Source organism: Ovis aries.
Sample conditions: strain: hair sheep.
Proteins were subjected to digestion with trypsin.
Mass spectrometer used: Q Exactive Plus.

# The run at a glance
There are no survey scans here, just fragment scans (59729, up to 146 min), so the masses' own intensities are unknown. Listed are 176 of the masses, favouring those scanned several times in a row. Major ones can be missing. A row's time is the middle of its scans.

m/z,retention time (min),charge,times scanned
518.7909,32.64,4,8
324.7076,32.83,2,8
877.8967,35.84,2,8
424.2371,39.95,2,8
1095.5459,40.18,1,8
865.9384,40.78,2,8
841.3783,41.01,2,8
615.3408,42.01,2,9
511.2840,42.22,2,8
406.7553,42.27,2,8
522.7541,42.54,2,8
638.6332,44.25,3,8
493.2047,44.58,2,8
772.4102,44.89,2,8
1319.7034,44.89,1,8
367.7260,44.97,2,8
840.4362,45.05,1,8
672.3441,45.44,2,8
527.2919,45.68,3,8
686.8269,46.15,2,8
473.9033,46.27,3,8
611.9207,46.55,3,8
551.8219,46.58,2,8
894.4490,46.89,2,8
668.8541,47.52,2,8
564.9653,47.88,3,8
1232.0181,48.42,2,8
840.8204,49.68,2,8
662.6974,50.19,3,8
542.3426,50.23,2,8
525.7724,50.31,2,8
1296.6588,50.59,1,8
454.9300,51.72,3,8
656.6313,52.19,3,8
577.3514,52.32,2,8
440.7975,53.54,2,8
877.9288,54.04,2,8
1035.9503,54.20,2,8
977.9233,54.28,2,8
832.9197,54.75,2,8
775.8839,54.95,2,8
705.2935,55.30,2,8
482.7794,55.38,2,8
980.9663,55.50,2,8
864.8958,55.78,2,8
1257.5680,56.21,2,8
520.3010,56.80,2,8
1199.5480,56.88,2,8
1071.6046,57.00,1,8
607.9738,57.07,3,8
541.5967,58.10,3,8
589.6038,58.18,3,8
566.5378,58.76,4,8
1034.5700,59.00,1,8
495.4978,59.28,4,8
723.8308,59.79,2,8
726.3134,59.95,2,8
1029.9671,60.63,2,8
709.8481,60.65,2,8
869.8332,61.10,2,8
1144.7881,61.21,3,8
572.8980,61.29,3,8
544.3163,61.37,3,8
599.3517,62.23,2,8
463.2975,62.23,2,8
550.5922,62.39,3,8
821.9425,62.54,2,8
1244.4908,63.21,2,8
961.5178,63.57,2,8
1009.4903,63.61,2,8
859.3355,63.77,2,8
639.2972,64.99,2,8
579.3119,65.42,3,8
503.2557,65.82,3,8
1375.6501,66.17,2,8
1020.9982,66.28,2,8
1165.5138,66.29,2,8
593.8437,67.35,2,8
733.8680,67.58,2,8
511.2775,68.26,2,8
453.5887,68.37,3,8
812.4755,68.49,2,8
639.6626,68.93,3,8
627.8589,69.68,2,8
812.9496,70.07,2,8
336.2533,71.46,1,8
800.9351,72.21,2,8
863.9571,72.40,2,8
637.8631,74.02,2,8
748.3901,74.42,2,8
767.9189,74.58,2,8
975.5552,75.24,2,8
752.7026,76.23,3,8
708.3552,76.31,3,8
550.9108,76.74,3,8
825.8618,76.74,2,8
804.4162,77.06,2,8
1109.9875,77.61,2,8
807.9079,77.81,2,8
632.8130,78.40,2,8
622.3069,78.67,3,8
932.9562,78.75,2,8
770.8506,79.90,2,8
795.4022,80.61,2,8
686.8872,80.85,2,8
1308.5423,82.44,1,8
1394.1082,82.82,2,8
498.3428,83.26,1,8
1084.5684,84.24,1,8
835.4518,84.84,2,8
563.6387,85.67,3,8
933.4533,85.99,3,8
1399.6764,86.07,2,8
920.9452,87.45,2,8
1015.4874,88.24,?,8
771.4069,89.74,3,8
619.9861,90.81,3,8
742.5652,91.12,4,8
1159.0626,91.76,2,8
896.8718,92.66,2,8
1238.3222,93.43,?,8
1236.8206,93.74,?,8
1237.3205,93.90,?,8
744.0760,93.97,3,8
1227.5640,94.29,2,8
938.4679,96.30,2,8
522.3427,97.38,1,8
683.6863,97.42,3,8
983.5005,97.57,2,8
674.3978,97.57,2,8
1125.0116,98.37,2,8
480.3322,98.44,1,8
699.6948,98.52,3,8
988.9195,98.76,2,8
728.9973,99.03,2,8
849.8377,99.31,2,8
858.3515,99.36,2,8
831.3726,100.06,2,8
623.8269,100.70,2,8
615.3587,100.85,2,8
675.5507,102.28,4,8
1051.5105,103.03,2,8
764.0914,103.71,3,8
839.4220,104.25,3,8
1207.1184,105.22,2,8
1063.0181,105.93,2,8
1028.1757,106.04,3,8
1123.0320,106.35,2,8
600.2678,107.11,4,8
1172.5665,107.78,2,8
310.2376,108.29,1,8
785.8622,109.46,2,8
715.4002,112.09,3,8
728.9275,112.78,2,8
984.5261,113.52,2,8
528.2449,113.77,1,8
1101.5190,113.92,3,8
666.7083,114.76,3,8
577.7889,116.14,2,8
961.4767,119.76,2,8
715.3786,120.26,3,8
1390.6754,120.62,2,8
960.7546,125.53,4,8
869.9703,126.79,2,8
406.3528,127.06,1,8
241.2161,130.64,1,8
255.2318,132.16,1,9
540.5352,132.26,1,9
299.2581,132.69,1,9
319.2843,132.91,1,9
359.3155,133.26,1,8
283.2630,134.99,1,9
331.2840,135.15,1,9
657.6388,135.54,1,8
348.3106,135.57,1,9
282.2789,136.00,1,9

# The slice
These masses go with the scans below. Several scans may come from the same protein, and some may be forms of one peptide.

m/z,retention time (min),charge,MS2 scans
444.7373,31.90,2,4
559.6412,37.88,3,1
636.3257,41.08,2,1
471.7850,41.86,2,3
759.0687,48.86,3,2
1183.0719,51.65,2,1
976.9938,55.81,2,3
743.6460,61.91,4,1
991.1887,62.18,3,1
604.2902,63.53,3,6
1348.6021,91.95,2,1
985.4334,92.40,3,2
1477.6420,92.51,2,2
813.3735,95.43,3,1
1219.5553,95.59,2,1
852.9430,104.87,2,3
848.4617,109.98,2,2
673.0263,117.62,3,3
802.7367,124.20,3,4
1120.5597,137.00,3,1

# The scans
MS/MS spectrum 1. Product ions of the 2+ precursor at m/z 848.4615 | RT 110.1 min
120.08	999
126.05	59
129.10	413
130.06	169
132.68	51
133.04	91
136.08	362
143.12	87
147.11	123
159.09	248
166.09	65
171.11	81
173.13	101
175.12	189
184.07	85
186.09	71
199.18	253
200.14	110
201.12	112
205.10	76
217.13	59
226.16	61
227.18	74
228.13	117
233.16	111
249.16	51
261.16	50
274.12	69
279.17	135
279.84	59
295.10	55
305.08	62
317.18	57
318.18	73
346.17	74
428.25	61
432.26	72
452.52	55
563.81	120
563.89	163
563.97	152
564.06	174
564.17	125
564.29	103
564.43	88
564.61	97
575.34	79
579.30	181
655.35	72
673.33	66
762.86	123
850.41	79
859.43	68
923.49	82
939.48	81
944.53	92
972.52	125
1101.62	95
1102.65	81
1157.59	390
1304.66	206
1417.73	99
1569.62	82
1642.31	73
Marked peaks: 166.09 (y1 +F) | 279.17 (y2 +I) | 428.25 (b4) | 859.43 (b8) | 972.52 (b9 +L) | 1157.59 (b11 +QG) | 579.30 (b11^2) | 1304.66 (b12 +F) | 261.16 (y2-18) | 318.18 (internal GFL) | 120.08 (imm F) | 133.04 (imm C(cam))
Suggested sequence: KLADLC[Carbamidomethyl]TGLQGFLIF
Certainty: near certain, 99%
Alternative assignments: -
Source protein: Uncharacterized protein (LOC101118307, A0AC11AVS9)

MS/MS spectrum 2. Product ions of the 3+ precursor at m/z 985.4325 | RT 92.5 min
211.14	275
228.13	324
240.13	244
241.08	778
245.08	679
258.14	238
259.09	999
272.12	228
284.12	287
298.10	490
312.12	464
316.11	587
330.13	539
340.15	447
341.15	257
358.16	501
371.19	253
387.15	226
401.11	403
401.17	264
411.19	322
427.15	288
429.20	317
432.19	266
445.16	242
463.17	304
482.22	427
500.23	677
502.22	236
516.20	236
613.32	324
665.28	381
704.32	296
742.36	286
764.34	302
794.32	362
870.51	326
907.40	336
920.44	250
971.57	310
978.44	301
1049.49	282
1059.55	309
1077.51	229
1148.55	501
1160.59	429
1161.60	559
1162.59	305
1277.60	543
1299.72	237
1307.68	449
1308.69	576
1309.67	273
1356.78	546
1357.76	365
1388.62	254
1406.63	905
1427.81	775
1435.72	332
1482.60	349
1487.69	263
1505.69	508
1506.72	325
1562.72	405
Marked peaks: 463.17 (y4) | 245.08 (b2 +ED) | 358.16 (b3 +L) | 429.20 (b4 +A) | 500.23 (b5 +A) | 613.32 (b6 +L) | 742.36 (b7 +E) | 1148.55 (b10 +KDY) | 1277.60 (b11 +E) | 1406.63 (b12 +E) | 1505.69 (b13 +V) | 1562.72 (b14 +G) | 259.09 (y2-18) | 316.11 (y3-18) | 445.16 (y4-18) | 340.15 (b3-18) | 411.19 (b4-18) | 482.22 (b5-18) | 1388.62 (b12-18) | 1487.69 (b13-18) | 272.12 (internal GVD) | 312.12 (internal EAE-18) | 330.13 (internal EAE) | 371.19 (internal DLAA) | 387.15 (internal AEEG) | 401.17 (internal EAEA)
Suggested sequence: EDLAALEKDYEEVGVDSVEAEAEEGEE
Certainty: very likely, 90%
Alternative assignments: -
Source protein: Uncharacterized protein (LOC101118307, A0AC11AVS9)

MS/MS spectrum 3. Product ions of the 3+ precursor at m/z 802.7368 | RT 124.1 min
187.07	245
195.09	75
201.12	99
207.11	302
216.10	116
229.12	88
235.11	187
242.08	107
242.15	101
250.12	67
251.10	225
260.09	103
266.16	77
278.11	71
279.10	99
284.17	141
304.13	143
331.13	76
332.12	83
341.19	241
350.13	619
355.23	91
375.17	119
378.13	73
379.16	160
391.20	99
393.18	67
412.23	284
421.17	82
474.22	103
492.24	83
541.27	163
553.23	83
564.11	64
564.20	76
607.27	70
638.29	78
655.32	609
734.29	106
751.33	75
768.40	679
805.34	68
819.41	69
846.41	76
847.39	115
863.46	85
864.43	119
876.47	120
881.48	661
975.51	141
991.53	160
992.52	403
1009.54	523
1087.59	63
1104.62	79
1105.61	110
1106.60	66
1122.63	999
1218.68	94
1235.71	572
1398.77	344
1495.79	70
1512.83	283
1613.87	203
Marked peaks: 284.17 (y2 +HK) | 341.19 (y3 +G) | 412.23 (y4 +A) | 541.27 (y5 +E) | 655.32 (y6 +N) | 768.40 (y7 +L) | 881.48 (y8 +L) | 1009.54 (y9 +Q) | 1122.63 (y10 +L) | 1235.71 (y11 +L) | 1398.77 (y12 +Y) | 1512.83 (y13 +N) | 1613.87 (y14 +T) | 187.07 (b2 +AD) | 350.13 (b3 +Y) | 421.17 (b4 +A) | 266.16 (y2-18) | 638.29 (y6-17) | 991.53 (y9-18) | 992.52 (y9-17) | 1104.62 (y10-18) | 1105.61 (y10-17) | 1218.68 (y11-17) | 1495.79 (y13-17) | 332.12 (b3-18) | 393.18 (a4) | 195.09 (internal GH) | 201.12 (internal DL-28) | 207.11 (internal YA-28) | 216.10 (internal TN) | 229.12 (internal DL) | 235.11 (internal YA) | 242.08 (internal GSD-18) | 242.15 (internal LQ) | 250.12 (internal NY-28) | 251.10 (internal DY-28) | 260.09 (internal GSD) | 278.11 (internal NY) | 279.10 (internal DY) | 331.13 (internal AGSD) | 355.23 (internal LLQ) | 379.16 (internal TNY) | 391.20 (internal NYL) | 492.24 (internal LTNY)
Suggested sequence: ADYAGSDLTNYLLQLLNEAGHK
Certainty: near certain, 99%
Alternative assignments: -
Source protein: Actin like 7B (ACTL7B, A0AC11D4L9)

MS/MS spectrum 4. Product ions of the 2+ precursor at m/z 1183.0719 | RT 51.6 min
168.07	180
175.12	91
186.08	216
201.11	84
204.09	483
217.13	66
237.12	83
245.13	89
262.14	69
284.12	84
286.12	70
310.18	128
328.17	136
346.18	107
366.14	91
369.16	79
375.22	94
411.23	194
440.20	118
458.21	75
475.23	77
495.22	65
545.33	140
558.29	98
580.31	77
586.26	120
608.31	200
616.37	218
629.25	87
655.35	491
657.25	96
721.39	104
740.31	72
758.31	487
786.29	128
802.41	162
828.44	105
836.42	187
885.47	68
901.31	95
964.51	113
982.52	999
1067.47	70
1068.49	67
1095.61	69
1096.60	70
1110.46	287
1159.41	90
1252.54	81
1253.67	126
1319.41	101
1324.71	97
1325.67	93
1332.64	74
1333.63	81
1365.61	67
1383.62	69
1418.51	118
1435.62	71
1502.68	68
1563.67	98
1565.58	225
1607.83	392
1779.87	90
Marked peaks: 262.14 (y2 +DK) | 375.22 (y3 +L) | 545.33 (y5 +GI) | 616.37 (y6 +A) | 828.44 (y8 +PD) | 885.47 (y9 +G) | 982.52 (y10 +P) | 1095.61 (y11 +L) | 1253.67 (y13 +GT) | 1324.71 (y14 +A) | 1607.83 (y17 +PGE) | 1779.87 (y19 +GD) | 286.12 (b3 +PMG) | 458.21 (b5 +TA) | 586.26 (b6 +Q) | 758.31 (b8 +GD) | 1383.62 (b15) | 964.51 (y10-18) | 369.16 (b4-18) | 440.20 (b5-18) | 740.31 (b8-18) | 1365.61 (b15-18) | 201.11 (a2) | 284.12 (internal PGE) | 495.22 (internal PGPDAG) | 1096.60 (y11 13C)
Suggested sequence: PMGTAQGDPGEAGTLPGPDAGILDK
Certainty: near certain, 99%
Alternative assignments: -
Source protein: Actin like 7B (ACTL7B, A0AC11D4L9)

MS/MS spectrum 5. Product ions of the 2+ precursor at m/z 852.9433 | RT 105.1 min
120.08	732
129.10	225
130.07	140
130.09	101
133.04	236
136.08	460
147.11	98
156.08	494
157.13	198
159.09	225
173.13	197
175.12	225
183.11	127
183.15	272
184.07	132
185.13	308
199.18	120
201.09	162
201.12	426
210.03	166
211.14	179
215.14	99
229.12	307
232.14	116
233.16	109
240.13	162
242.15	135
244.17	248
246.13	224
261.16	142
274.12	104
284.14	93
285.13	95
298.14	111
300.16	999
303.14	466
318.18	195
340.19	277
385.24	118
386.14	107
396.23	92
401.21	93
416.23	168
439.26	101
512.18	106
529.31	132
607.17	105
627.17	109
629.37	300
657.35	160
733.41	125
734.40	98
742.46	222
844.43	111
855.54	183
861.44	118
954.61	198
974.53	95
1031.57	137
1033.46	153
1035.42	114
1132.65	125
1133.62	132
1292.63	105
Marked peaks: 156.08 (y1 +H) | 303.14 (y2 +F) | 416.23 (y3 +I) | 529.31 (y4 +L) | 733.41 (y6 +GF) | 974.53 (y8 +LQ) | 1031.57 (y9 +G) | 1292.63 (y11 +C[Carbamidomethyl]T) | 185.13 (b2 +LA) | 300.16 (b3 +D) | 844.43 (b8) | 285.13 (y2-18) | 157.13 (a2) | 318.18 (internal GFL) | 120.08 (imm F) | 133.04 (imm C(cam))
Suggested sequence: LADLC[Carbamidomethyl]TGLQGFLIFH
Certainty: near certain, 99%
Alternative assignments: -
Source protein: Uncharacterized protein (LOC101118307, A0AC11AVS9)

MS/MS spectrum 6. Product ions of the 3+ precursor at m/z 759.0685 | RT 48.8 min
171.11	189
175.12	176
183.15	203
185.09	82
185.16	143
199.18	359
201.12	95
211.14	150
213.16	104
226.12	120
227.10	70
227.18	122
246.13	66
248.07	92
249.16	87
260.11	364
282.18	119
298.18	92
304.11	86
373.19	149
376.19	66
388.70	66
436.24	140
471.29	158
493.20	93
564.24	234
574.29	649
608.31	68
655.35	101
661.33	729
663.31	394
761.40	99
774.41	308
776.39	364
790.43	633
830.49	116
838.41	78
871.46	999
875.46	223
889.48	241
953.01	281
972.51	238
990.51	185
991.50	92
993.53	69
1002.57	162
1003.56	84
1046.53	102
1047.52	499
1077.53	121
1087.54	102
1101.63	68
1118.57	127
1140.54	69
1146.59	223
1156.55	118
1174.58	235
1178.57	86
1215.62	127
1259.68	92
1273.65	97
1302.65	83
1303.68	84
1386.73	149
Marked peaks: 175.12 (y1 +R) | 376.19 (y3 +SN) | 574.29 (y5 +PT) | 661.33 (y6 +S) | 774.41 (y7 +L) | 871.46 (y8 +P) | 436.24 (y8^2) | 972.51 (y9 +T) | 1087.54 (y10 +D) | 1174.58 (y11 +S) | 1273.65 (y12 +V) | 1386.73 (y13 +L) | 227.18 (b2 +IL) | 889.48 (b8) | 1002.57 (b9 +L) | 1101.63 (b10 +V) | 1156.55 (y11-18) | 199.18 (a2) | 171.11 (internal AV) | 183.15 (internal LP-28) | 185.09 (internal SP) | 185.16 (internal VL-28) | 201.12 (internal LS) | 211.14 (internal LP) | 213.16 (internal VL) | 227.10 (internal PE) | 298.18 (internal PLS) | 304.11 (internal SDT) | 493.20 (internal PEEH) | 564.24 (internal PEEHA) | 663.31 (internal PEEHAV)
Suggested sequence: ILPEEHAVLVSDTPLSPTSNR
Certainty: near certain, 99%
Alternative assignments: -
Source protein: Actin like 7B (ACTL7B, A0AC11D4L9)
Another precursor seems to contribute: VC[Carbamidomethyl]IVGSGNWGSAIAK [z=2] - 260.11 (b2) | 373.19 (b3) | 1047.52 (y11) | 1146.59 (y12) | 1259.68 (y13)

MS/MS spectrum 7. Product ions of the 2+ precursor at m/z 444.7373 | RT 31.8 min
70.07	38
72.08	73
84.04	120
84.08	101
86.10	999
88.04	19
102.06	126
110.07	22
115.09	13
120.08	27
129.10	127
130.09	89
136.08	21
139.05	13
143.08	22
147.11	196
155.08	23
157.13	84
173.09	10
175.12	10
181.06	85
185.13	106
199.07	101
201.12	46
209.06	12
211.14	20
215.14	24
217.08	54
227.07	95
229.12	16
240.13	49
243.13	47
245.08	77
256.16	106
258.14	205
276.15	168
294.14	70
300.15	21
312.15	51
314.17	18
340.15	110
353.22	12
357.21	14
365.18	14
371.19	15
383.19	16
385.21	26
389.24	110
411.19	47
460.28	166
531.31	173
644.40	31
Marked peaks: 147.11 (y1 +K) | 276.15 (y2 +E) | 389.24 (y3 +L) | 460.28 (y4 +A) | 531.31 (y5 +A) | 644.40 (y6 +L) | 245.08 (b2 +ED) | 129.10 (y1-18) | 130.09 (y1-17) | 258.14 (y2-18) | 227.07 (b2-18) | 340.15 (b3-18) | 411.19 (b4-18) | 102.06 (a1) | 217.08 (a2) | 115.09 (internal AA-28) | 143.08 (internal AA) | 157.13 (internal LA-28) | 185.13 (internal LA) | 201.12 (internal DL-28) | 215.14 (internal LE-28) | 229.12 (internal DL) | 243.13 (internal LE) | 256.16 (internal LAA) | 300.15 (internal DLA) | 314.17 (internal ALE) | 371.19 (internal DLAA) | 385.21 (internal AALE) | 84.04 (imm E-18) | 84.08 (imm K-17) | 86.10 (imm L/I) | 88.04 (imm D)
Suggested sequence: EDLAALEK
Certainty: near certain, 99%
Alternative assignments: -
Source protein: Uncharacterized protein (LOC101118307, A0AC11AVS9)

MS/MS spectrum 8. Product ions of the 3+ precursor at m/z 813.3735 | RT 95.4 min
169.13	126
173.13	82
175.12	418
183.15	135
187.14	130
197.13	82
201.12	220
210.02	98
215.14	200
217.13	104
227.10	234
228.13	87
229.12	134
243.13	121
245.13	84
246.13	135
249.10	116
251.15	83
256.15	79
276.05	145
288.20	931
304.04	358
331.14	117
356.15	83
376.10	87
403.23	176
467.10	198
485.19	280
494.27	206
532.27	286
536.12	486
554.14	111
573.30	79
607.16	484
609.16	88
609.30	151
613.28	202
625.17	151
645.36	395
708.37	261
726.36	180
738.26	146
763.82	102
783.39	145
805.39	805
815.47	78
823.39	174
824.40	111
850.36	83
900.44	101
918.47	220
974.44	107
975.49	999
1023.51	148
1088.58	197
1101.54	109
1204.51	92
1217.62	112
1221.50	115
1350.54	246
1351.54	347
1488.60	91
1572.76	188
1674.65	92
Marked peaks: 175.12 (y1 +R) | 288.20 (y2 +L) | 403.23 (y3 +D) | 532.27 (y4 +E) | 645.36 (y5 +L) | 805.39 (y6 +C[Carbamidomethyl]) | 918.47 (y7 +L) | 975.49 (y8 +G) | 1088.58 (y9 +L) | 1217.62 (y10 +E) | 1572.76 (y13 +PEE) | 304.04 (b2 +C[Pyro-carbamidomethyl]C[Carbamidomethyl]) | 467.10 (b3 +Y) | 554.14 (b4 +S) | 625.17 (b5 +A) | 738.26 (b6 +L) | 1221.50 (b10) | 1350.54 (b11 +E) | 536.12 (b4-18) | 607.16 (b5-18) | 276.05 (a2) | 201.12 (internal DL-28) | 215.14 (internal EL-28) | 227.10 (internal PE) | 229.12 (internal DL) | 243.13 (internal EL) | 331.14 (internal GLC[Carbamidomethyl]) | 356.15 (internal PEE) | 485.19 (internal PEEE) | 1351.54 (b11 13C)
Suggested sequence: C[Pyro-carbamidomethyl]C[Carbamidomethyl]YSALKPEEELGLC[Carbamidomethyl]LEDLR
Certainty: very likely, 90%
Alternative assignments: -
Source protein: Actin like 7B (ACTL7B, A0AC11D4L9)

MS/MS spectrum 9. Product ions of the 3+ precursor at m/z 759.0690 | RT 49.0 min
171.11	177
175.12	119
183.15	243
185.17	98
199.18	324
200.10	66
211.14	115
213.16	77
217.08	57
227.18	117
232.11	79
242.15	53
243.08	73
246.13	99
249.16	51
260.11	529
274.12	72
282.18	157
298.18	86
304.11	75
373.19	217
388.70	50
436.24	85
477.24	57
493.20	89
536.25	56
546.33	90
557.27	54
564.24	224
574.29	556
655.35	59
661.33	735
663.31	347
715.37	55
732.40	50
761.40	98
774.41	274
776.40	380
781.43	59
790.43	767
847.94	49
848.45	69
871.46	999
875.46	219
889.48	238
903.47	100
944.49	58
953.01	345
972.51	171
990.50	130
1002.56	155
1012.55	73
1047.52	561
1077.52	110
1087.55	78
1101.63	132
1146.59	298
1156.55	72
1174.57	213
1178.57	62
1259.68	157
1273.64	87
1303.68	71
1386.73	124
Same precursor as scan 6 and at about the same time. The peaks in common include that scan's y7, y8, y8^2, y9, y10, y11, y12 and y13.
Marked peaks: 175.12 (y1 +R) | 477.24 (y4 +TSN) | 574.29 (y5 +P) | 661.33 (y6 +S) | 774.41 (y7 +L) | 871.46 (y8 +P) | 436.24 (y8^2) | 972.51 (y9 +T) | 1087.55 (y10 +D) | 1174.57 (y11 +S) | 1273.64 (y12 +V) | 1386.73 (y13 +L) | 227.18 (b2 +IL) | 889.48 (b8) | 1002.56 (b9 +L) | 1101.63 (b10 +V) | 1303.68 (b12 +SD) | 557.27 (y5-17) | 199.18 (a2) | 171.11 (internal AV) | 183.15 (internal LP-28) | 185.17 (internal VL-28) | 211.14 (internal LP) | 213.16 (internal VL) | 217.08 (internal DT) | 298.18 (internal PLS) | 304.11 (internal SDT) | 493.20 (internal PEEH) | 564.24 (internal PEEHA) | 663.31 (internal PEEHAV)
Suggested sequence: ILPEEHAVLVSDTPLSPTSNR
Certainty: near certain, 99%
Alternative assignments: -
Source protein: Actin like 7B (ACTL7B, A0AC11D4L9)
Another precursor seems to contribute: VC[Carbamidomethyl]IVGSGNWGSAIAK [z=2] - 260.11 (b2) | 373.19 (b3) | 546.33 (y6) | 732.40 (y7) | 903.47 (y9) | 990.50 (y10) | 1047.52 (y11) | 1146.59 (y12) | 1259.68 (y13)

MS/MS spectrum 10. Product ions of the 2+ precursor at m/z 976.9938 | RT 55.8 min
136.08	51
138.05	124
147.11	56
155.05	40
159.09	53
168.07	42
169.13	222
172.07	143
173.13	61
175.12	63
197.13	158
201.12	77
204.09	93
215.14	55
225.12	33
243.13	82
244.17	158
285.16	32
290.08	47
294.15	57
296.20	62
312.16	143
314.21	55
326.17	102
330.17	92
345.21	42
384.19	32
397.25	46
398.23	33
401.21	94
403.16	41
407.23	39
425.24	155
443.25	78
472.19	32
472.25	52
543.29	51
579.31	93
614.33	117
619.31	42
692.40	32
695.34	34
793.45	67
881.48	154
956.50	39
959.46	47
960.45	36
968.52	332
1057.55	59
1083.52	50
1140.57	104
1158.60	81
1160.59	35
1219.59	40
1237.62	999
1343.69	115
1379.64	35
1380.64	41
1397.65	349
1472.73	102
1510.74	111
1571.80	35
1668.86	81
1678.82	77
Marked peaks: 175.12 (y1 +R) | 401.21 (y3 +PE) | 472.25 (y4 +A) | 543.29 (y5 +A) | 614.33 (y6 +A) | 881.48 (y9 +PAV) | 968.52 (y10 +S) | 1140.57 (y12 +GD) | 1237.62 (y13 +P) | 619.31 (y13^2) | 1397.65 (y14 +C[Carbamidomethyl]) | 1510.74 (y15 +L) | 243.13 (b2 +EL) | 330.17 (b3 +S) | 443.25 (b4 +L) | 384.19 (y3-17) | 1379.64 (y14-18) | 1380.64 (y14-17) | 225.12 (b2-18) | 312.16 (b3-18) | 425.24 (b4-18) | 215.14 (a2) | 173.13 (internal LS-28) | 201.12 (internal LS) | 296.20 (internal LSL-18) | 314.21 (internal LSL)
Suggested sequence: ELSLLC[Carbamidomethyl]PGDSPAVAAAPER
Certainty: near certain, 99%
Alternative assignments: -
Source protein: Actin like 7B (ACTL7B, A0AC11D4L9)

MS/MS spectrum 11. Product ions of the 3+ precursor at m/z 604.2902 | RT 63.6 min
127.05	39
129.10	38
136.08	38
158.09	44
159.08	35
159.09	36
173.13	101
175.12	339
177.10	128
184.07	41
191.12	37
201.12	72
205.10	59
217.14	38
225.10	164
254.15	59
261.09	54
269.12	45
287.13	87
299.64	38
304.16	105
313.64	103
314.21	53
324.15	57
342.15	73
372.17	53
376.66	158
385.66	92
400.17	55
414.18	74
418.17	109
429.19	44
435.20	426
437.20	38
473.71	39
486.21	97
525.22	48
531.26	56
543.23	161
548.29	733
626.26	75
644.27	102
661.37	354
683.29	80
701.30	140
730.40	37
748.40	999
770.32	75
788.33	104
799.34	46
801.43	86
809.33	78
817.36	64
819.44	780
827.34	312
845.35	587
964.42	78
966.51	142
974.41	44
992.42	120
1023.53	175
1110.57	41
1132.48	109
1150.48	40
Marked peaks: 175.12 (y1 +R) | 304.16 (y2 +E) | 435.20 (y3 +M) | 548.29 (y4 +L) | 661.37 (y5 +L) | 748.40 (y6 +S) | 819.44 (y7 +A) | 966.51 (y8 +F) | 1023.53 (y9 +G) | 1110.57 (y10 +S) | 225.10 (b2 +HS) | 372.17 (b3 +F) | 429.19 (b4 +G) | 486.21 (b5 +G) | 543.23 (b6 +G) | 644.27 (b7 +T) | 701.30 (b8 +G) | 788.33 (b9 +S) | 845.35 (b10 +G) | 992.42 (b11 +F) | 1150.48 (b13 +AS) | 158.09 (y1-17) | 287.13 (y2-17) | 418.17 (y3-17) | 531.26 (y4-17) | 730.40 (y6-18) | 801.43 (y7-18) | 525.22 (b6-18) | 626.26 (b7-18) | 313.64 (b7-18^2) | 683.29 (b8-18) | 342.15 (b8-18^2) | 770.32 (b9-18) | 385.66 (b9-18^2) | 827.34 (b10-18) | 414.18 (b10-18^2) | 974.41 (b11-18) | 1132.48 (b13-18) | 817.36 (a10) | 964.42 (a11) | 159.08 (internal GT) | 173.13 (internal SL-28) | 177.10 (internal FG-28) | 201.12 (internal SL) | 205.10 (internal FG) | 261.09 (internal ME) | 314.21 (internal SLL)
Suggested sequence: HSFGGGTGSGFASLLMER
Certainty: near certain, 99%
Alternative assignments: -
Source protein: Uncharacterized protein (LOC101118307, A0AC11AVS9)

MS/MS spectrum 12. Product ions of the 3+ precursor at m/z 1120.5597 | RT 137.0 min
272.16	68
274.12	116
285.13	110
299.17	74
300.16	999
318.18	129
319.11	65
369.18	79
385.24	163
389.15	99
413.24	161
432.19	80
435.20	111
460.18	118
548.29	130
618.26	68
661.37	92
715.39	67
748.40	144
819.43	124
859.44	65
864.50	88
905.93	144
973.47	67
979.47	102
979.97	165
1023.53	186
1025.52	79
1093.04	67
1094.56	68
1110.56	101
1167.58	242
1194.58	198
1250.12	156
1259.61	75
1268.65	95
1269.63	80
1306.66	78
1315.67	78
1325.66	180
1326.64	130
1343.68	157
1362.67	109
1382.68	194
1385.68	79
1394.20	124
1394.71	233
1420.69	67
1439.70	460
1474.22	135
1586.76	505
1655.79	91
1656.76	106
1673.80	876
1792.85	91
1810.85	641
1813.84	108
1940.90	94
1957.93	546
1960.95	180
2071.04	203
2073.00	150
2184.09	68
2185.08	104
Against scan 11, the neutral mass is about 1548.81 Da heavier. The peaks in common include that scan's y3, y4, y5, y6, y7, y9 and y10.
Marked peaks: 435.20 (y3 +MER) | 548.29 (y4 +L) | 661.37 (y5 +L) | 748.40 (y6 +S) | 819.43 (y7 +A) | 1023.53 (y9 +GF) | 1110.56 (y10 +S) | 1167.58 (y11 +G) | 1268.65 (y12 +T) | 1325.66 (y13 +G) | 1382.68 (y14 +G) | 1439.70 (y15 +G) | 1586.76 (y16 +F) | 1673.80 (y17 +S) | 1810.85 (y18 +H) | 905.93 (y18^2) | 1957.93 (y19 +F) | 979.47 (y19^2) | 2071.04 (y20 +I) | 2184.09 (y21 +L) | 1194.58 (y23^2 +GF) | 1343.68 (y26^2 +GLQ) | 1394.20 (y27^2 +T) | 1474.22 (y28^2 +C[Carbamidomethyl]) | 300.16 (b3 +LAD) | 413.24 (b4 +L) | 1655.79 (y17-18) | 1656.76 (y17-17) | 1792.85 (y18-18) | 1940.90 (y19-17) | 1250.12 (y24-17^2) | 1306.66 (y25-17^2) | 1385.68 (y27-17^2) | 1960.95 (b18-17) | 272.16 (a3) | 385.24 (a4) | 274.12 (internal LC[Carbamidomethyl]) | 285.13 (internal FH) | 299.17 (internal GLQ) | 318.18 (internal GFL) | 319.11 (internal C[Carbamidomethyl]TG) | 389.15 (internal DLC[Carbamidomethyl]) | 432.19 (internal LC[Carbamidomethyl]TG) | 460.18 (internal ADLC[Carbamidomethyl]) | 979.97 (y19^2 13C) | 1394.71 (y27^2 13C) | 2185.08 (y21 13C)
Suggested sequence: LADLC[Carbamidomethyl]TGLQGFLIFHSFGGGTGSGFASLLMER
Certainty: near certain, 99%
Alternative assignments: -
Source protein: Uncharacterized protein (LOC101118307, A0AC11AVS9)

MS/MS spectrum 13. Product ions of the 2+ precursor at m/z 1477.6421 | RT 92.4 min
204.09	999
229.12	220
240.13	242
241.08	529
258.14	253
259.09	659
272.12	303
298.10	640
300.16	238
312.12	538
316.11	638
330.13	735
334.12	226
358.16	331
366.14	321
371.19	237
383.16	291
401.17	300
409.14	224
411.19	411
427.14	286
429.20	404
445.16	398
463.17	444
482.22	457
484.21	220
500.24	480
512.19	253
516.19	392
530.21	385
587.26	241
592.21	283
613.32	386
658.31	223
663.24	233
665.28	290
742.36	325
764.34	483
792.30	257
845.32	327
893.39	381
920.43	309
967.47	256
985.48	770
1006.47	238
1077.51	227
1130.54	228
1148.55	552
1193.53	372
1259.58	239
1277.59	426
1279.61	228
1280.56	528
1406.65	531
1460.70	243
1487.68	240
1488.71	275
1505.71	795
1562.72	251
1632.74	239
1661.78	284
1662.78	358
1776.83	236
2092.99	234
Same neutral mass as scan 2, in a different charge state and at about the same time. The peaks in common include scan 2's b6, b7, b10, b11, b12, b13, b14 and y4.
Marked peaks: 334.12 (y3 +GEE) | 463.17 (y4 +E) | 592.21 (y5 +E) | 663.24 (y6 +A) | 792.30 (y7 +E) | 358.16 (b3 +EDL) | 429.20 (b4 +A) | 500.24 (b5 +A) | 613.32 (b6 +L) | 742.36 (b7 +E) | 985.48 (b9 +KD) | 1148.55 (b10 +Y) | 1277.59 (b11 +E) | 1406.65 (b12 +E) | 1505.71 (b13 +V) | 1562.72 (b14 +G) | 1661.78 (b15 +V) | 1776.83 (b16 +D) | 259.09 (y2-18) | 316.11 (y3-18) | 445.16 (y4-18) | 845.32 (y8-18) | 411.19 (b4-18) | 482.22 (b5-18) | 967.47 (b9-18) | 1130.54 (b10-18) | 1259.58 (b11-18) | 1487.68 (b13-18) | 229.12 (internal DL) | 240.13 (internal EK-18) | 258.14 (internal EK) | 272.12 (internal GVD) | 300.16 (internal DLA) | 312.12 (internal EAE-18) | 330.13 (internal EAE) | 371.19 (internal DLAA) | 401.17 (internal EAEA) | 1662.78 (b15 13C)
Suggested sequence: EDLAALEKDYEEVGVDSVEAEAEEGEE
Certainty: near certain, 99%
Alternative assignments: -
Source protein: Uncharacterized protein (LOC101118307, A0AC11AVS9)

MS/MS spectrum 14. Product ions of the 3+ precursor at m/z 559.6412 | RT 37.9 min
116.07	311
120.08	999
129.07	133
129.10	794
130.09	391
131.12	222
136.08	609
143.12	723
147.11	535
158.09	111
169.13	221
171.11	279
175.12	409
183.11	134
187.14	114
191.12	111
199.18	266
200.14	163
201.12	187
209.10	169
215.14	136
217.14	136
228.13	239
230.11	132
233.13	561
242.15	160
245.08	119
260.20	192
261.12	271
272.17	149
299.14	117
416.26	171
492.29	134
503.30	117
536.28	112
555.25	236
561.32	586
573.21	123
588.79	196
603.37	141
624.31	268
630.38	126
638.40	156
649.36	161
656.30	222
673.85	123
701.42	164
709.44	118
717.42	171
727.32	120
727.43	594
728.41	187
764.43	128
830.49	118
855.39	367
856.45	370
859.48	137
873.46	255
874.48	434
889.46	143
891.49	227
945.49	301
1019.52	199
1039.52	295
Marked peaks: 147.11 (y1 +K) | 638.40 (y6) | 555.25 (b5) | 656.30 (b6 +T) | 855.39 (b8 +AQ) | 1039.52 (b10 +LA) | 588.79 (b11^2 +H) | 624.31 (b12^2 +A) | 673.85 (b13^2 +V) | 129.10 (y1-18) | 130.09 (y1-17) | 200.14 (y2-18) | 201.12 (y2-17)
Suggested sequence: RGPEDTAQLAHAVLAK
Certainty: near certain, 99%
Alternative assignments: -
Source protein: Syntaxin-binding protein 2 (JEQ12_016373, A0A836D2X3)

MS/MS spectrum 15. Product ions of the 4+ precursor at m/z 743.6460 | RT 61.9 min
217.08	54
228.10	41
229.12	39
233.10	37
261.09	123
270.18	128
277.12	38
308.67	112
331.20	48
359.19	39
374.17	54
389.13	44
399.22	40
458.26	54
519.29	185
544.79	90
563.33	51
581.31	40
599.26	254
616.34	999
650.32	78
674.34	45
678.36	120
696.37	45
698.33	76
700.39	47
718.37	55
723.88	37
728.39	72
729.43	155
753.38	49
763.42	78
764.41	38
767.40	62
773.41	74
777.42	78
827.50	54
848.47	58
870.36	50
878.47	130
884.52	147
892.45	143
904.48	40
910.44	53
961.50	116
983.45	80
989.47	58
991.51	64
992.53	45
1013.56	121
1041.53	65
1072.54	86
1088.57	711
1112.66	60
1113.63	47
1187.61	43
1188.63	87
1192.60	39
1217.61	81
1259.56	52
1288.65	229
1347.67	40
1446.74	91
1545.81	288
Marked peaks: 519.29 (y5) | 616.34 (y6 +P) | 308.67 (y6^2) | 729.43 (y7 +L) | 763.42 (y15^2) | 359.19 (b4) | 458.26 (b5 +V) | 773.41 (b8 +VES) | 1347.67 (b14) | 674.34 (b14^2) | 1446.74 (b15 +V) | 723.88 (b15^2) | 1545.81 (b16 +V) | 878.47 (b18^2 +PI) | 1072.54 (b22^2) | 228.10 (b3-18) | 1192.60 (b13-18) | 764.41 (b16-18^2) | 331.20 (a4) | 270.18 (internal GLV) | 389.13 (internal SEGD)
Suggested sequence: TSGLVVESGHGVSHVVPISEGDVLPGLSSR
Certainty: very likely, 90%
Alternative assignments: -
Source protein: Actin like 7B (ACTL7B, A0AC11D4L9)
Another precursor seems to contribute: SVLGGLGSVVSVEER [z=2] - 718.37 (y6) | 904.48 (y8) | 961.50 (y9) | 1188.63 (y12)

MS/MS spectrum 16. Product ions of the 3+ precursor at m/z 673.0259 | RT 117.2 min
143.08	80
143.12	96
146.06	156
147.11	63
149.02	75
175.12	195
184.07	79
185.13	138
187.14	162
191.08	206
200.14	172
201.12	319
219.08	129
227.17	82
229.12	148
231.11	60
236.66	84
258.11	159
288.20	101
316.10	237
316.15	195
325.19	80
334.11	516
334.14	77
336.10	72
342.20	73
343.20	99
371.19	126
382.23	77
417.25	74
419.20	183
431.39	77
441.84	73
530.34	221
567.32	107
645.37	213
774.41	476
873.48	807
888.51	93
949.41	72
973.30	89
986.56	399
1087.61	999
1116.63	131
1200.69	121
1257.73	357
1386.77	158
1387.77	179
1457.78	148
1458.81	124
Marked peaks: 175.12 (y1 +R) | 530.34 (y4 +INK) | 645.37 (y5 +D) | 774.41 (y6 +E) | 873.48 (y7 +V) | 986.56 (y8 +I) | 1087.61 (y9 +T) | 1200.69 (y10 +I) | 1257.73 (y11 +G) | 1386.77 (y12 +E) | 219.08 (b2 +MS) | 334.11 (b3 +D) | 316.10 (b3-18) | 191.08 (a2) | 185.13 (internal LA) | 201.12 (internal DI-28) | 227.17 (internal IL) | 229.12 (internal DI) | 258.11 (internal AEG) | 316.15 (internal SDI) | 342.20 (internal DIL) | 371.19 (internal LAEG) | 1387.77 (y12 13C)
Suggested sequence: MSDILAEGITIVEDINKR
Certainty: near certain, 99%
Alternative assignments: -
Source protein: Syntaxin-binding protein 2 (JEQ12_016373, A0A836D2X3)

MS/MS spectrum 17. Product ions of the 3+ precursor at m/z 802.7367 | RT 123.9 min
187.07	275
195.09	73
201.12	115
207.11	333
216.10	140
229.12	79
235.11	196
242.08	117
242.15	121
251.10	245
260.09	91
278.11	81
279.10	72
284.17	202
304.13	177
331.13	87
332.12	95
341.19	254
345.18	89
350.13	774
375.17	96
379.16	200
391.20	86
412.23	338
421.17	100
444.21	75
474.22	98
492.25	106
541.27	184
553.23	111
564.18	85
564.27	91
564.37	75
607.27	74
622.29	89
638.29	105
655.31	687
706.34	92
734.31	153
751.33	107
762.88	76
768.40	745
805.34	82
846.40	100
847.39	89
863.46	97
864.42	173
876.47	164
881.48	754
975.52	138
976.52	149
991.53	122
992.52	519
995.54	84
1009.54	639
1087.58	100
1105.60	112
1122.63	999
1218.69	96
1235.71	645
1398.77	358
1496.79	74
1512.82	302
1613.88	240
The same precursor as scan 3 and at about the same time. Shared peaks include that scan's y6, y7, y8, y9, y10, y11, y12 and y13.
Marked peaks: 284.17 (y2 +HK) | 341.19 (y3 +G) | 412.23 (y4 +A) | 541.27 (y5 +E) | 655.31 (y6 +N) | 768.40 (y7 +L) | 881.48 (y8 +L) | 1009.54 (y9 +Q) | 1122.63 (y10 +L) | 1235.71 (y11 +L) | 1398.77 (y12 +Y) | 1512.82 (y13 +N) | 187.07 (b2 +AD) | 350.13 (b3 +Y) | 421.17 (b4 +A) | 638.29 (y6-17) | 991.53 (y9-18) | 992.52 (y9-17) | 1105.60 (y10-17) | 1218.69 (y11-17) | 332.12 (b3-18) | 195.09 (internal GH) | 201.12 (internal DL-28) | 207.11 (internal YA-28) | 216.10 (internal TN) | 229.12 (internal DL) | 235.11 (internal YA) | 242.08 (internal GSD-18) | 242.15 (internal LQ) | 251.10 (internal DY-28) | 260.09 (internal GSD) | 278.11 (internal NY) | 279.10 (internal DY) | 331.13 (internal AGSD) | 379.16 (internal TNY) | 391.20 (internal NYL) | 444.21 (internal DLTN) | 492.25 (internal LTNY)
Suggested sequence: ADYAGSDLTNYLLQLLNEAGHK
Certainty: near certain, 99%
Alternative assignments: -
Source protein: Actin like 7B (ACTL7B, A0AC11D4L9)

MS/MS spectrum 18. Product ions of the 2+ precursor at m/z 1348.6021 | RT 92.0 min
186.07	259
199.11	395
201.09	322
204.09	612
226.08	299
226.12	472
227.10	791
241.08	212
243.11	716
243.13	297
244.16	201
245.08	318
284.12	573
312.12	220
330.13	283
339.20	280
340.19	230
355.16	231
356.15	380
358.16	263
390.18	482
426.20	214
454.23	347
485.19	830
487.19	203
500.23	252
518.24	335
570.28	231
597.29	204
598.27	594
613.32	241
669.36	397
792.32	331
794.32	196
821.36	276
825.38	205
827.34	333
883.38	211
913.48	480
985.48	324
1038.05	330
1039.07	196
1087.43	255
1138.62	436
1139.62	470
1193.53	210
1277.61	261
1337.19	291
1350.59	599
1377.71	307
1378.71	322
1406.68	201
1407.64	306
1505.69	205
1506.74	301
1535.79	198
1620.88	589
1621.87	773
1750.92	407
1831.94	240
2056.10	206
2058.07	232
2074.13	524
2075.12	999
Compared with scan 13, this peptide measures about 258.08 Da lighter. Shared peaks include that scan's b3, b5, b6, b9, b11 and b13.
Marked peaks: 245.08 (b2 +ED) | 358.16 (b3 +L) | 500.23 (b5 +AA) | 613.32 (b6 +L) | 985.48 (b9 +EKD) | 1277.61 (b11 +YE) | 1505.69 (b13 +EV)
Suggested sequence: EDLAALEKDYEEVGVDSVEAEAEEG
Certainty: likely, 70%
Alternative assignments: anything else (long shot, 30%)
Source protein: Uncharacterized protein (LOC101118307, A0AC11AVS9), if the peptide is right

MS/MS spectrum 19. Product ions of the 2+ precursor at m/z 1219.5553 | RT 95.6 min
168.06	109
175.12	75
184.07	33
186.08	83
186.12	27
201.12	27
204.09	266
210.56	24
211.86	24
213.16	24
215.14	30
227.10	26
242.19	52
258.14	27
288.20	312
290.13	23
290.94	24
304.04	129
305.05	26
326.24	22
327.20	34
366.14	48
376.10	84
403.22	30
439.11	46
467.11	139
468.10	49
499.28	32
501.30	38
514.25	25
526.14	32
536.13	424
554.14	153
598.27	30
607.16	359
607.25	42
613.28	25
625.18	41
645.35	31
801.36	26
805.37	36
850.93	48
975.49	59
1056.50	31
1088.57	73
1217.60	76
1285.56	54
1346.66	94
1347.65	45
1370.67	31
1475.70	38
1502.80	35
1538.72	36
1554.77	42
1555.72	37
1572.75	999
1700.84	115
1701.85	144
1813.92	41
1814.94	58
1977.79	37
The same neutral mass as scan 8, at another charge and at about the same time. Recurring here: that scan's b5, y1, y2, y5, y8, y9, y10 and y13.
Marked peaks: 175.12 (y1 +R) | 288.20 (y2 +L) | 645.35 (y5 +LED) | 975.49 (y8 +GLC[Carbamidomethyl]) | 1088.57 (y9 +L) | 1217.60 (y10 +E) | 1346.66 (y11 +E) | 1475.70 (y12 +E) | 1572.75 (y13 +P) | 1700.84 (y14 +K) | 850.93 (y14^2) | 1813.92 (y15 +L) | 304.04 (b2 +C[Pyro-carbamidomethyl]C[Carbamidomethyl]) | 467.11 (b3 +Y) | 554.14 (b4 +S) | 625.18 (b5 +A) | 1555.72 (y13-17) | 536.13 (b4-18) | 607.16 (b5-18) | 439.11 (a3) | 526.14 (a4) | 227.10 (internal PE) | 242.19 (internal LK) | 598.27 (internal PEEEL) | 1701.85 (y14 13C)
Suggested sequence: C[Pyro-carbamidomethyl]C[Carbamidomethyl]YSALKPEEELGLC[Carbamidomethyl]LEDLR
Certainty: very likely, 90%
Alternative assignments: -
Source protein: Actin like 7B (ACTL7B, A0AC11D4L9)

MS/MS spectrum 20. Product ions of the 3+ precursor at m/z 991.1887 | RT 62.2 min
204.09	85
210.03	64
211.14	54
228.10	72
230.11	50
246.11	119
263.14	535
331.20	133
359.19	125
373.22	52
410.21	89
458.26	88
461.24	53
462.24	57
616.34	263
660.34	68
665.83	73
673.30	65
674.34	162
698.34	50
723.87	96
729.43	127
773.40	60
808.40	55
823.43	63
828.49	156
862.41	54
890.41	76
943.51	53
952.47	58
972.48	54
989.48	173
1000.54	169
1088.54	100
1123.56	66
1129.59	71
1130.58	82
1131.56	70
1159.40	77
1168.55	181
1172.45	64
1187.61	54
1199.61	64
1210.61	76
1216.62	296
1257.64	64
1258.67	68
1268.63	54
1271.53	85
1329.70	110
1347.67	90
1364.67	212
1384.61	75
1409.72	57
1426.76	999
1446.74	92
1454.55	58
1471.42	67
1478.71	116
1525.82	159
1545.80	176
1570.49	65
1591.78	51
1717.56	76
The same neutral mass as scan 15, in a different charge state and at about the same time. The peaks in common include that scan's b8, b14, b14^2, b15, b15^2, b16, y6 and y7.
Marked peaks: 616.34 (y6) | 729.43 (y7 +L) | 828.49 (y8 +V) | 943.51 (y9 +D) | 1000.54 (y10 +G) | 1129.59 (y11 +E) | 1216.62 (y12 +S) | 1329.70 (y13 +I) | 1426.76 (y14 +P) | 1525.82 (y15 +V) | 1257.64 (y25^2) | 246.11 (b3 +TSG) | 359.19 (b4 +L) | 458.26 (b5 +V) | 773.40 (b8 +VES) | 1123.56 (b12) | 1210.61 (b13 +S) | 1347.67 (b14 +H) | 674.34 (b14^2) | 1446.74 (b15 +V) | 723.87 (b15^2) | 1545.80 (b16 +V) | 1409.72 (y14-17) | 228.10 (b3-18) | 331.20 (a4) | 211.14 (internal PI)
Suggested sequence: TSGLVVESGHGVSHVVPISEGDVLPGLSSR
Certainty: near certain, 99%
Alternative assignments: -
Source protein: Actin like 7B (ACTL7B, A0AC11D4L9)

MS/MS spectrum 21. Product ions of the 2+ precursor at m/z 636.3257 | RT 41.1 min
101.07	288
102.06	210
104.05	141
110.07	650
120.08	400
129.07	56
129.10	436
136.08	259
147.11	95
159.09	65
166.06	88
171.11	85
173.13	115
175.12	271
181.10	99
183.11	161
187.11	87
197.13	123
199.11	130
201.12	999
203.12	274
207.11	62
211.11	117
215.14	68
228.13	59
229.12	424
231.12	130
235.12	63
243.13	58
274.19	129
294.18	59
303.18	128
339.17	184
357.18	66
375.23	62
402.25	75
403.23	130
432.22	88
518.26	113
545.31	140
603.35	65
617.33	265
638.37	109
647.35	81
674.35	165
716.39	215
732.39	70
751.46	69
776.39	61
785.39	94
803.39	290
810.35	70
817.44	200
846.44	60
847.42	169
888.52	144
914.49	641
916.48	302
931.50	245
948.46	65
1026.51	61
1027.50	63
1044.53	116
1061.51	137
Marked peaks: 175.12 (y1 +R) | 274.19 (y2 +V) | 403.23 (y3 +E) | 518.26 (y4 +D) | 617.33 (y5 +V) | 716.39 (y6 +V) | 817.44 (y7 +T) | 914.49 (y8 +P) | 229.12 (b2 +DL) | 1026.51 (y9-17) | 211.11 (b2-18) | 201.12 (a2) | 102.06 (imm E)
Suggested sequence: DLEPTVVDEVR
Certainty: near certain, 99%
Alternative assignments: -
Source protein: Uncharacterized protein (LOC101118307, A0AC11AVS9)

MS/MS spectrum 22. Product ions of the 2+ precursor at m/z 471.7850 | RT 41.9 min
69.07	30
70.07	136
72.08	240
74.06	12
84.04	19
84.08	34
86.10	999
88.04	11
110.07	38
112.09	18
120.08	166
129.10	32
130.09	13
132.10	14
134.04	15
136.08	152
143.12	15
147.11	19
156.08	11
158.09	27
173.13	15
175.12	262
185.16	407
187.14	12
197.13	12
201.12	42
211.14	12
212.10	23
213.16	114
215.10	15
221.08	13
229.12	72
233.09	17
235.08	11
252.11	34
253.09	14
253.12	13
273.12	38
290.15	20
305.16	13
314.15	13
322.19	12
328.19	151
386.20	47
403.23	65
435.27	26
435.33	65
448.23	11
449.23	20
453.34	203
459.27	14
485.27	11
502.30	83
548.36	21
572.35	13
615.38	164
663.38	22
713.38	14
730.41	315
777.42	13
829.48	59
Marked peaks: 175.12 (y1 +R) | 290.15 (y2 +D) | 403.23 (y3 +L) | 502.30 (y4 +V) | 615.38 (y5 +L) | 730.41 (y6 +D) | 829.48 (y7 +V) | 213.16 (b2 +IV) | 328.19 (b3 +D) | 158.09 (y1-17) | 273.12 (y2-17) | 386.20 (y3-17) | 485.27 (y4-17) | 713.38 (y6-17) | 185.16 (a2) | 201.12 (internal DL-28) | 215.10 (internal VD) | 229.12 (internal DL) | 72.08 (imm V) | 86.10 (imm L/I) | 88.04 (imm D) | 112.09 (imm R-17)
Suggested sequence: IVDLVLDR
Certainty: near certain, 99%
Alternative assignments: -
Source protein: Uncharacterized protein (LOC101118307, A0AC11AVS9)

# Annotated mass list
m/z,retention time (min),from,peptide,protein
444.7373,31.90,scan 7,EDLAALEK,Uncharacterized protein (A0AC11AVS9)
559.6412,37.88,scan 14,RGPEDTAQLAHAVLAK,Syntaxin-binding protein 2 (A0A836D2X3)
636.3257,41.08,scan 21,DLEPTVVDEVR,Uncharacterized protein (A0AC11AVS9)
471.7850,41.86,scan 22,IVDLVLDR,Uncharacterized protein (A0AC11AVS9)
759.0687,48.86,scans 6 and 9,ILPEEHAVLVSDTPLSPTSNR,ACTL7B
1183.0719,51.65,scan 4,PMGTAQGDPGEAGTLPGPDAGILDK,ACTL7B
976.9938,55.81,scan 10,ELSLLC[Carbamidomethyl]PGDSPAVAAAPER,ACTL7B
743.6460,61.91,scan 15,TSGLVVESGHGVSHVVPISEGDVLPGLSSR,ACTL7B
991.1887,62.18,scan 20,TSGLVVESGHGVSHVVPISEGDVLPGLSSR,ACTL7B
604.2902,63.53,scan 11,HSFGGGTGSGFASLLMER,Uncharacterized protein (A0AC11AVS9)
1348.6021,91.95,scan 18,EDLAALEKDYEEVGVDSVEAEAEEG (uncertain),"Uncharacterized protein (A0AC11AVS9), if the peptide is right"
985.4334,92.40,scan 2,EDLAALEKDYEEVGVDSVEAEAEEGEE,Uncharacterized protein (A0AC11AVS9)
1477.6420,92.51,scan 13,EDLAALEKDYEEVGVDSVEAEAEEGEE,Uncharacterized protein (A0AC11AVS9)
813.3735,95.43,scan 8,C[Pyro-carbamidomethyl]C[Carbamidomethyl]YSALKPEEELGLC[Carbamidomethyl]LEDLR,ACTL7B
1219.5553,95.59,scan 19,C[Pyro-carbamidomethyl]C[Carbamidomethyl]YSALKPEEELGLC[Carbamidomethyl]LEDLR,ACTL7B
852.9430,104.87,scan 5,LADLC[Carbamidomethyl]TGLQGFLIFH,Uncharacterized protein (A0AC11AVS9)
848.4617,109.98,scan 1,KLADLC[Carbamidomethyl]TGLQGFLIF,Uncharacterized protein (A0AC11AVS9)
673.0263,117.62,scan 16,MSDILAEGITIVEDINKR,Syntaxin-binding protein 2 (A0A836D2X3)
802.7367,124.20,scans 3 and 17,ADYAGSDLTNYLLQLLNEAGHK,ACTL7B
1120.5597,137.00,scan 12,LADLC[Carbamidomethyl]TGLQGFLIFHSFGGGTGSGFASLLMER,Uncharacterized protein (A0AC11AVS9)

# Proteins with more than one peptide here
- Scans 1, 2, 5, 7, 11, 12, 13, 21 and 22: 8 peptides of Uncharacterized protein (LOC101118307, A0AC11AVS9). These scans cover residues 96-106, 141-148, 151-183 and 450-476 of its 477 residues. Scan 18 may belong here too.
- Scans 3, 4, 6, 8, 9, 10, 15, 17, 19 and 20: 6 peptides of Actin like 7B (ACTL7B, A0AC11D4L9). These scans cover residues 123-147, 254-274, 306-357, 373-392 and 472-490 of its 529 residues.
- Scans 14 and 16: 2 peptides of Syntaxin-binding protein 2 (JEQ12_016373, A0A836D2X3). These scans cover residues 47-64 and 193-208 of its 773 residues.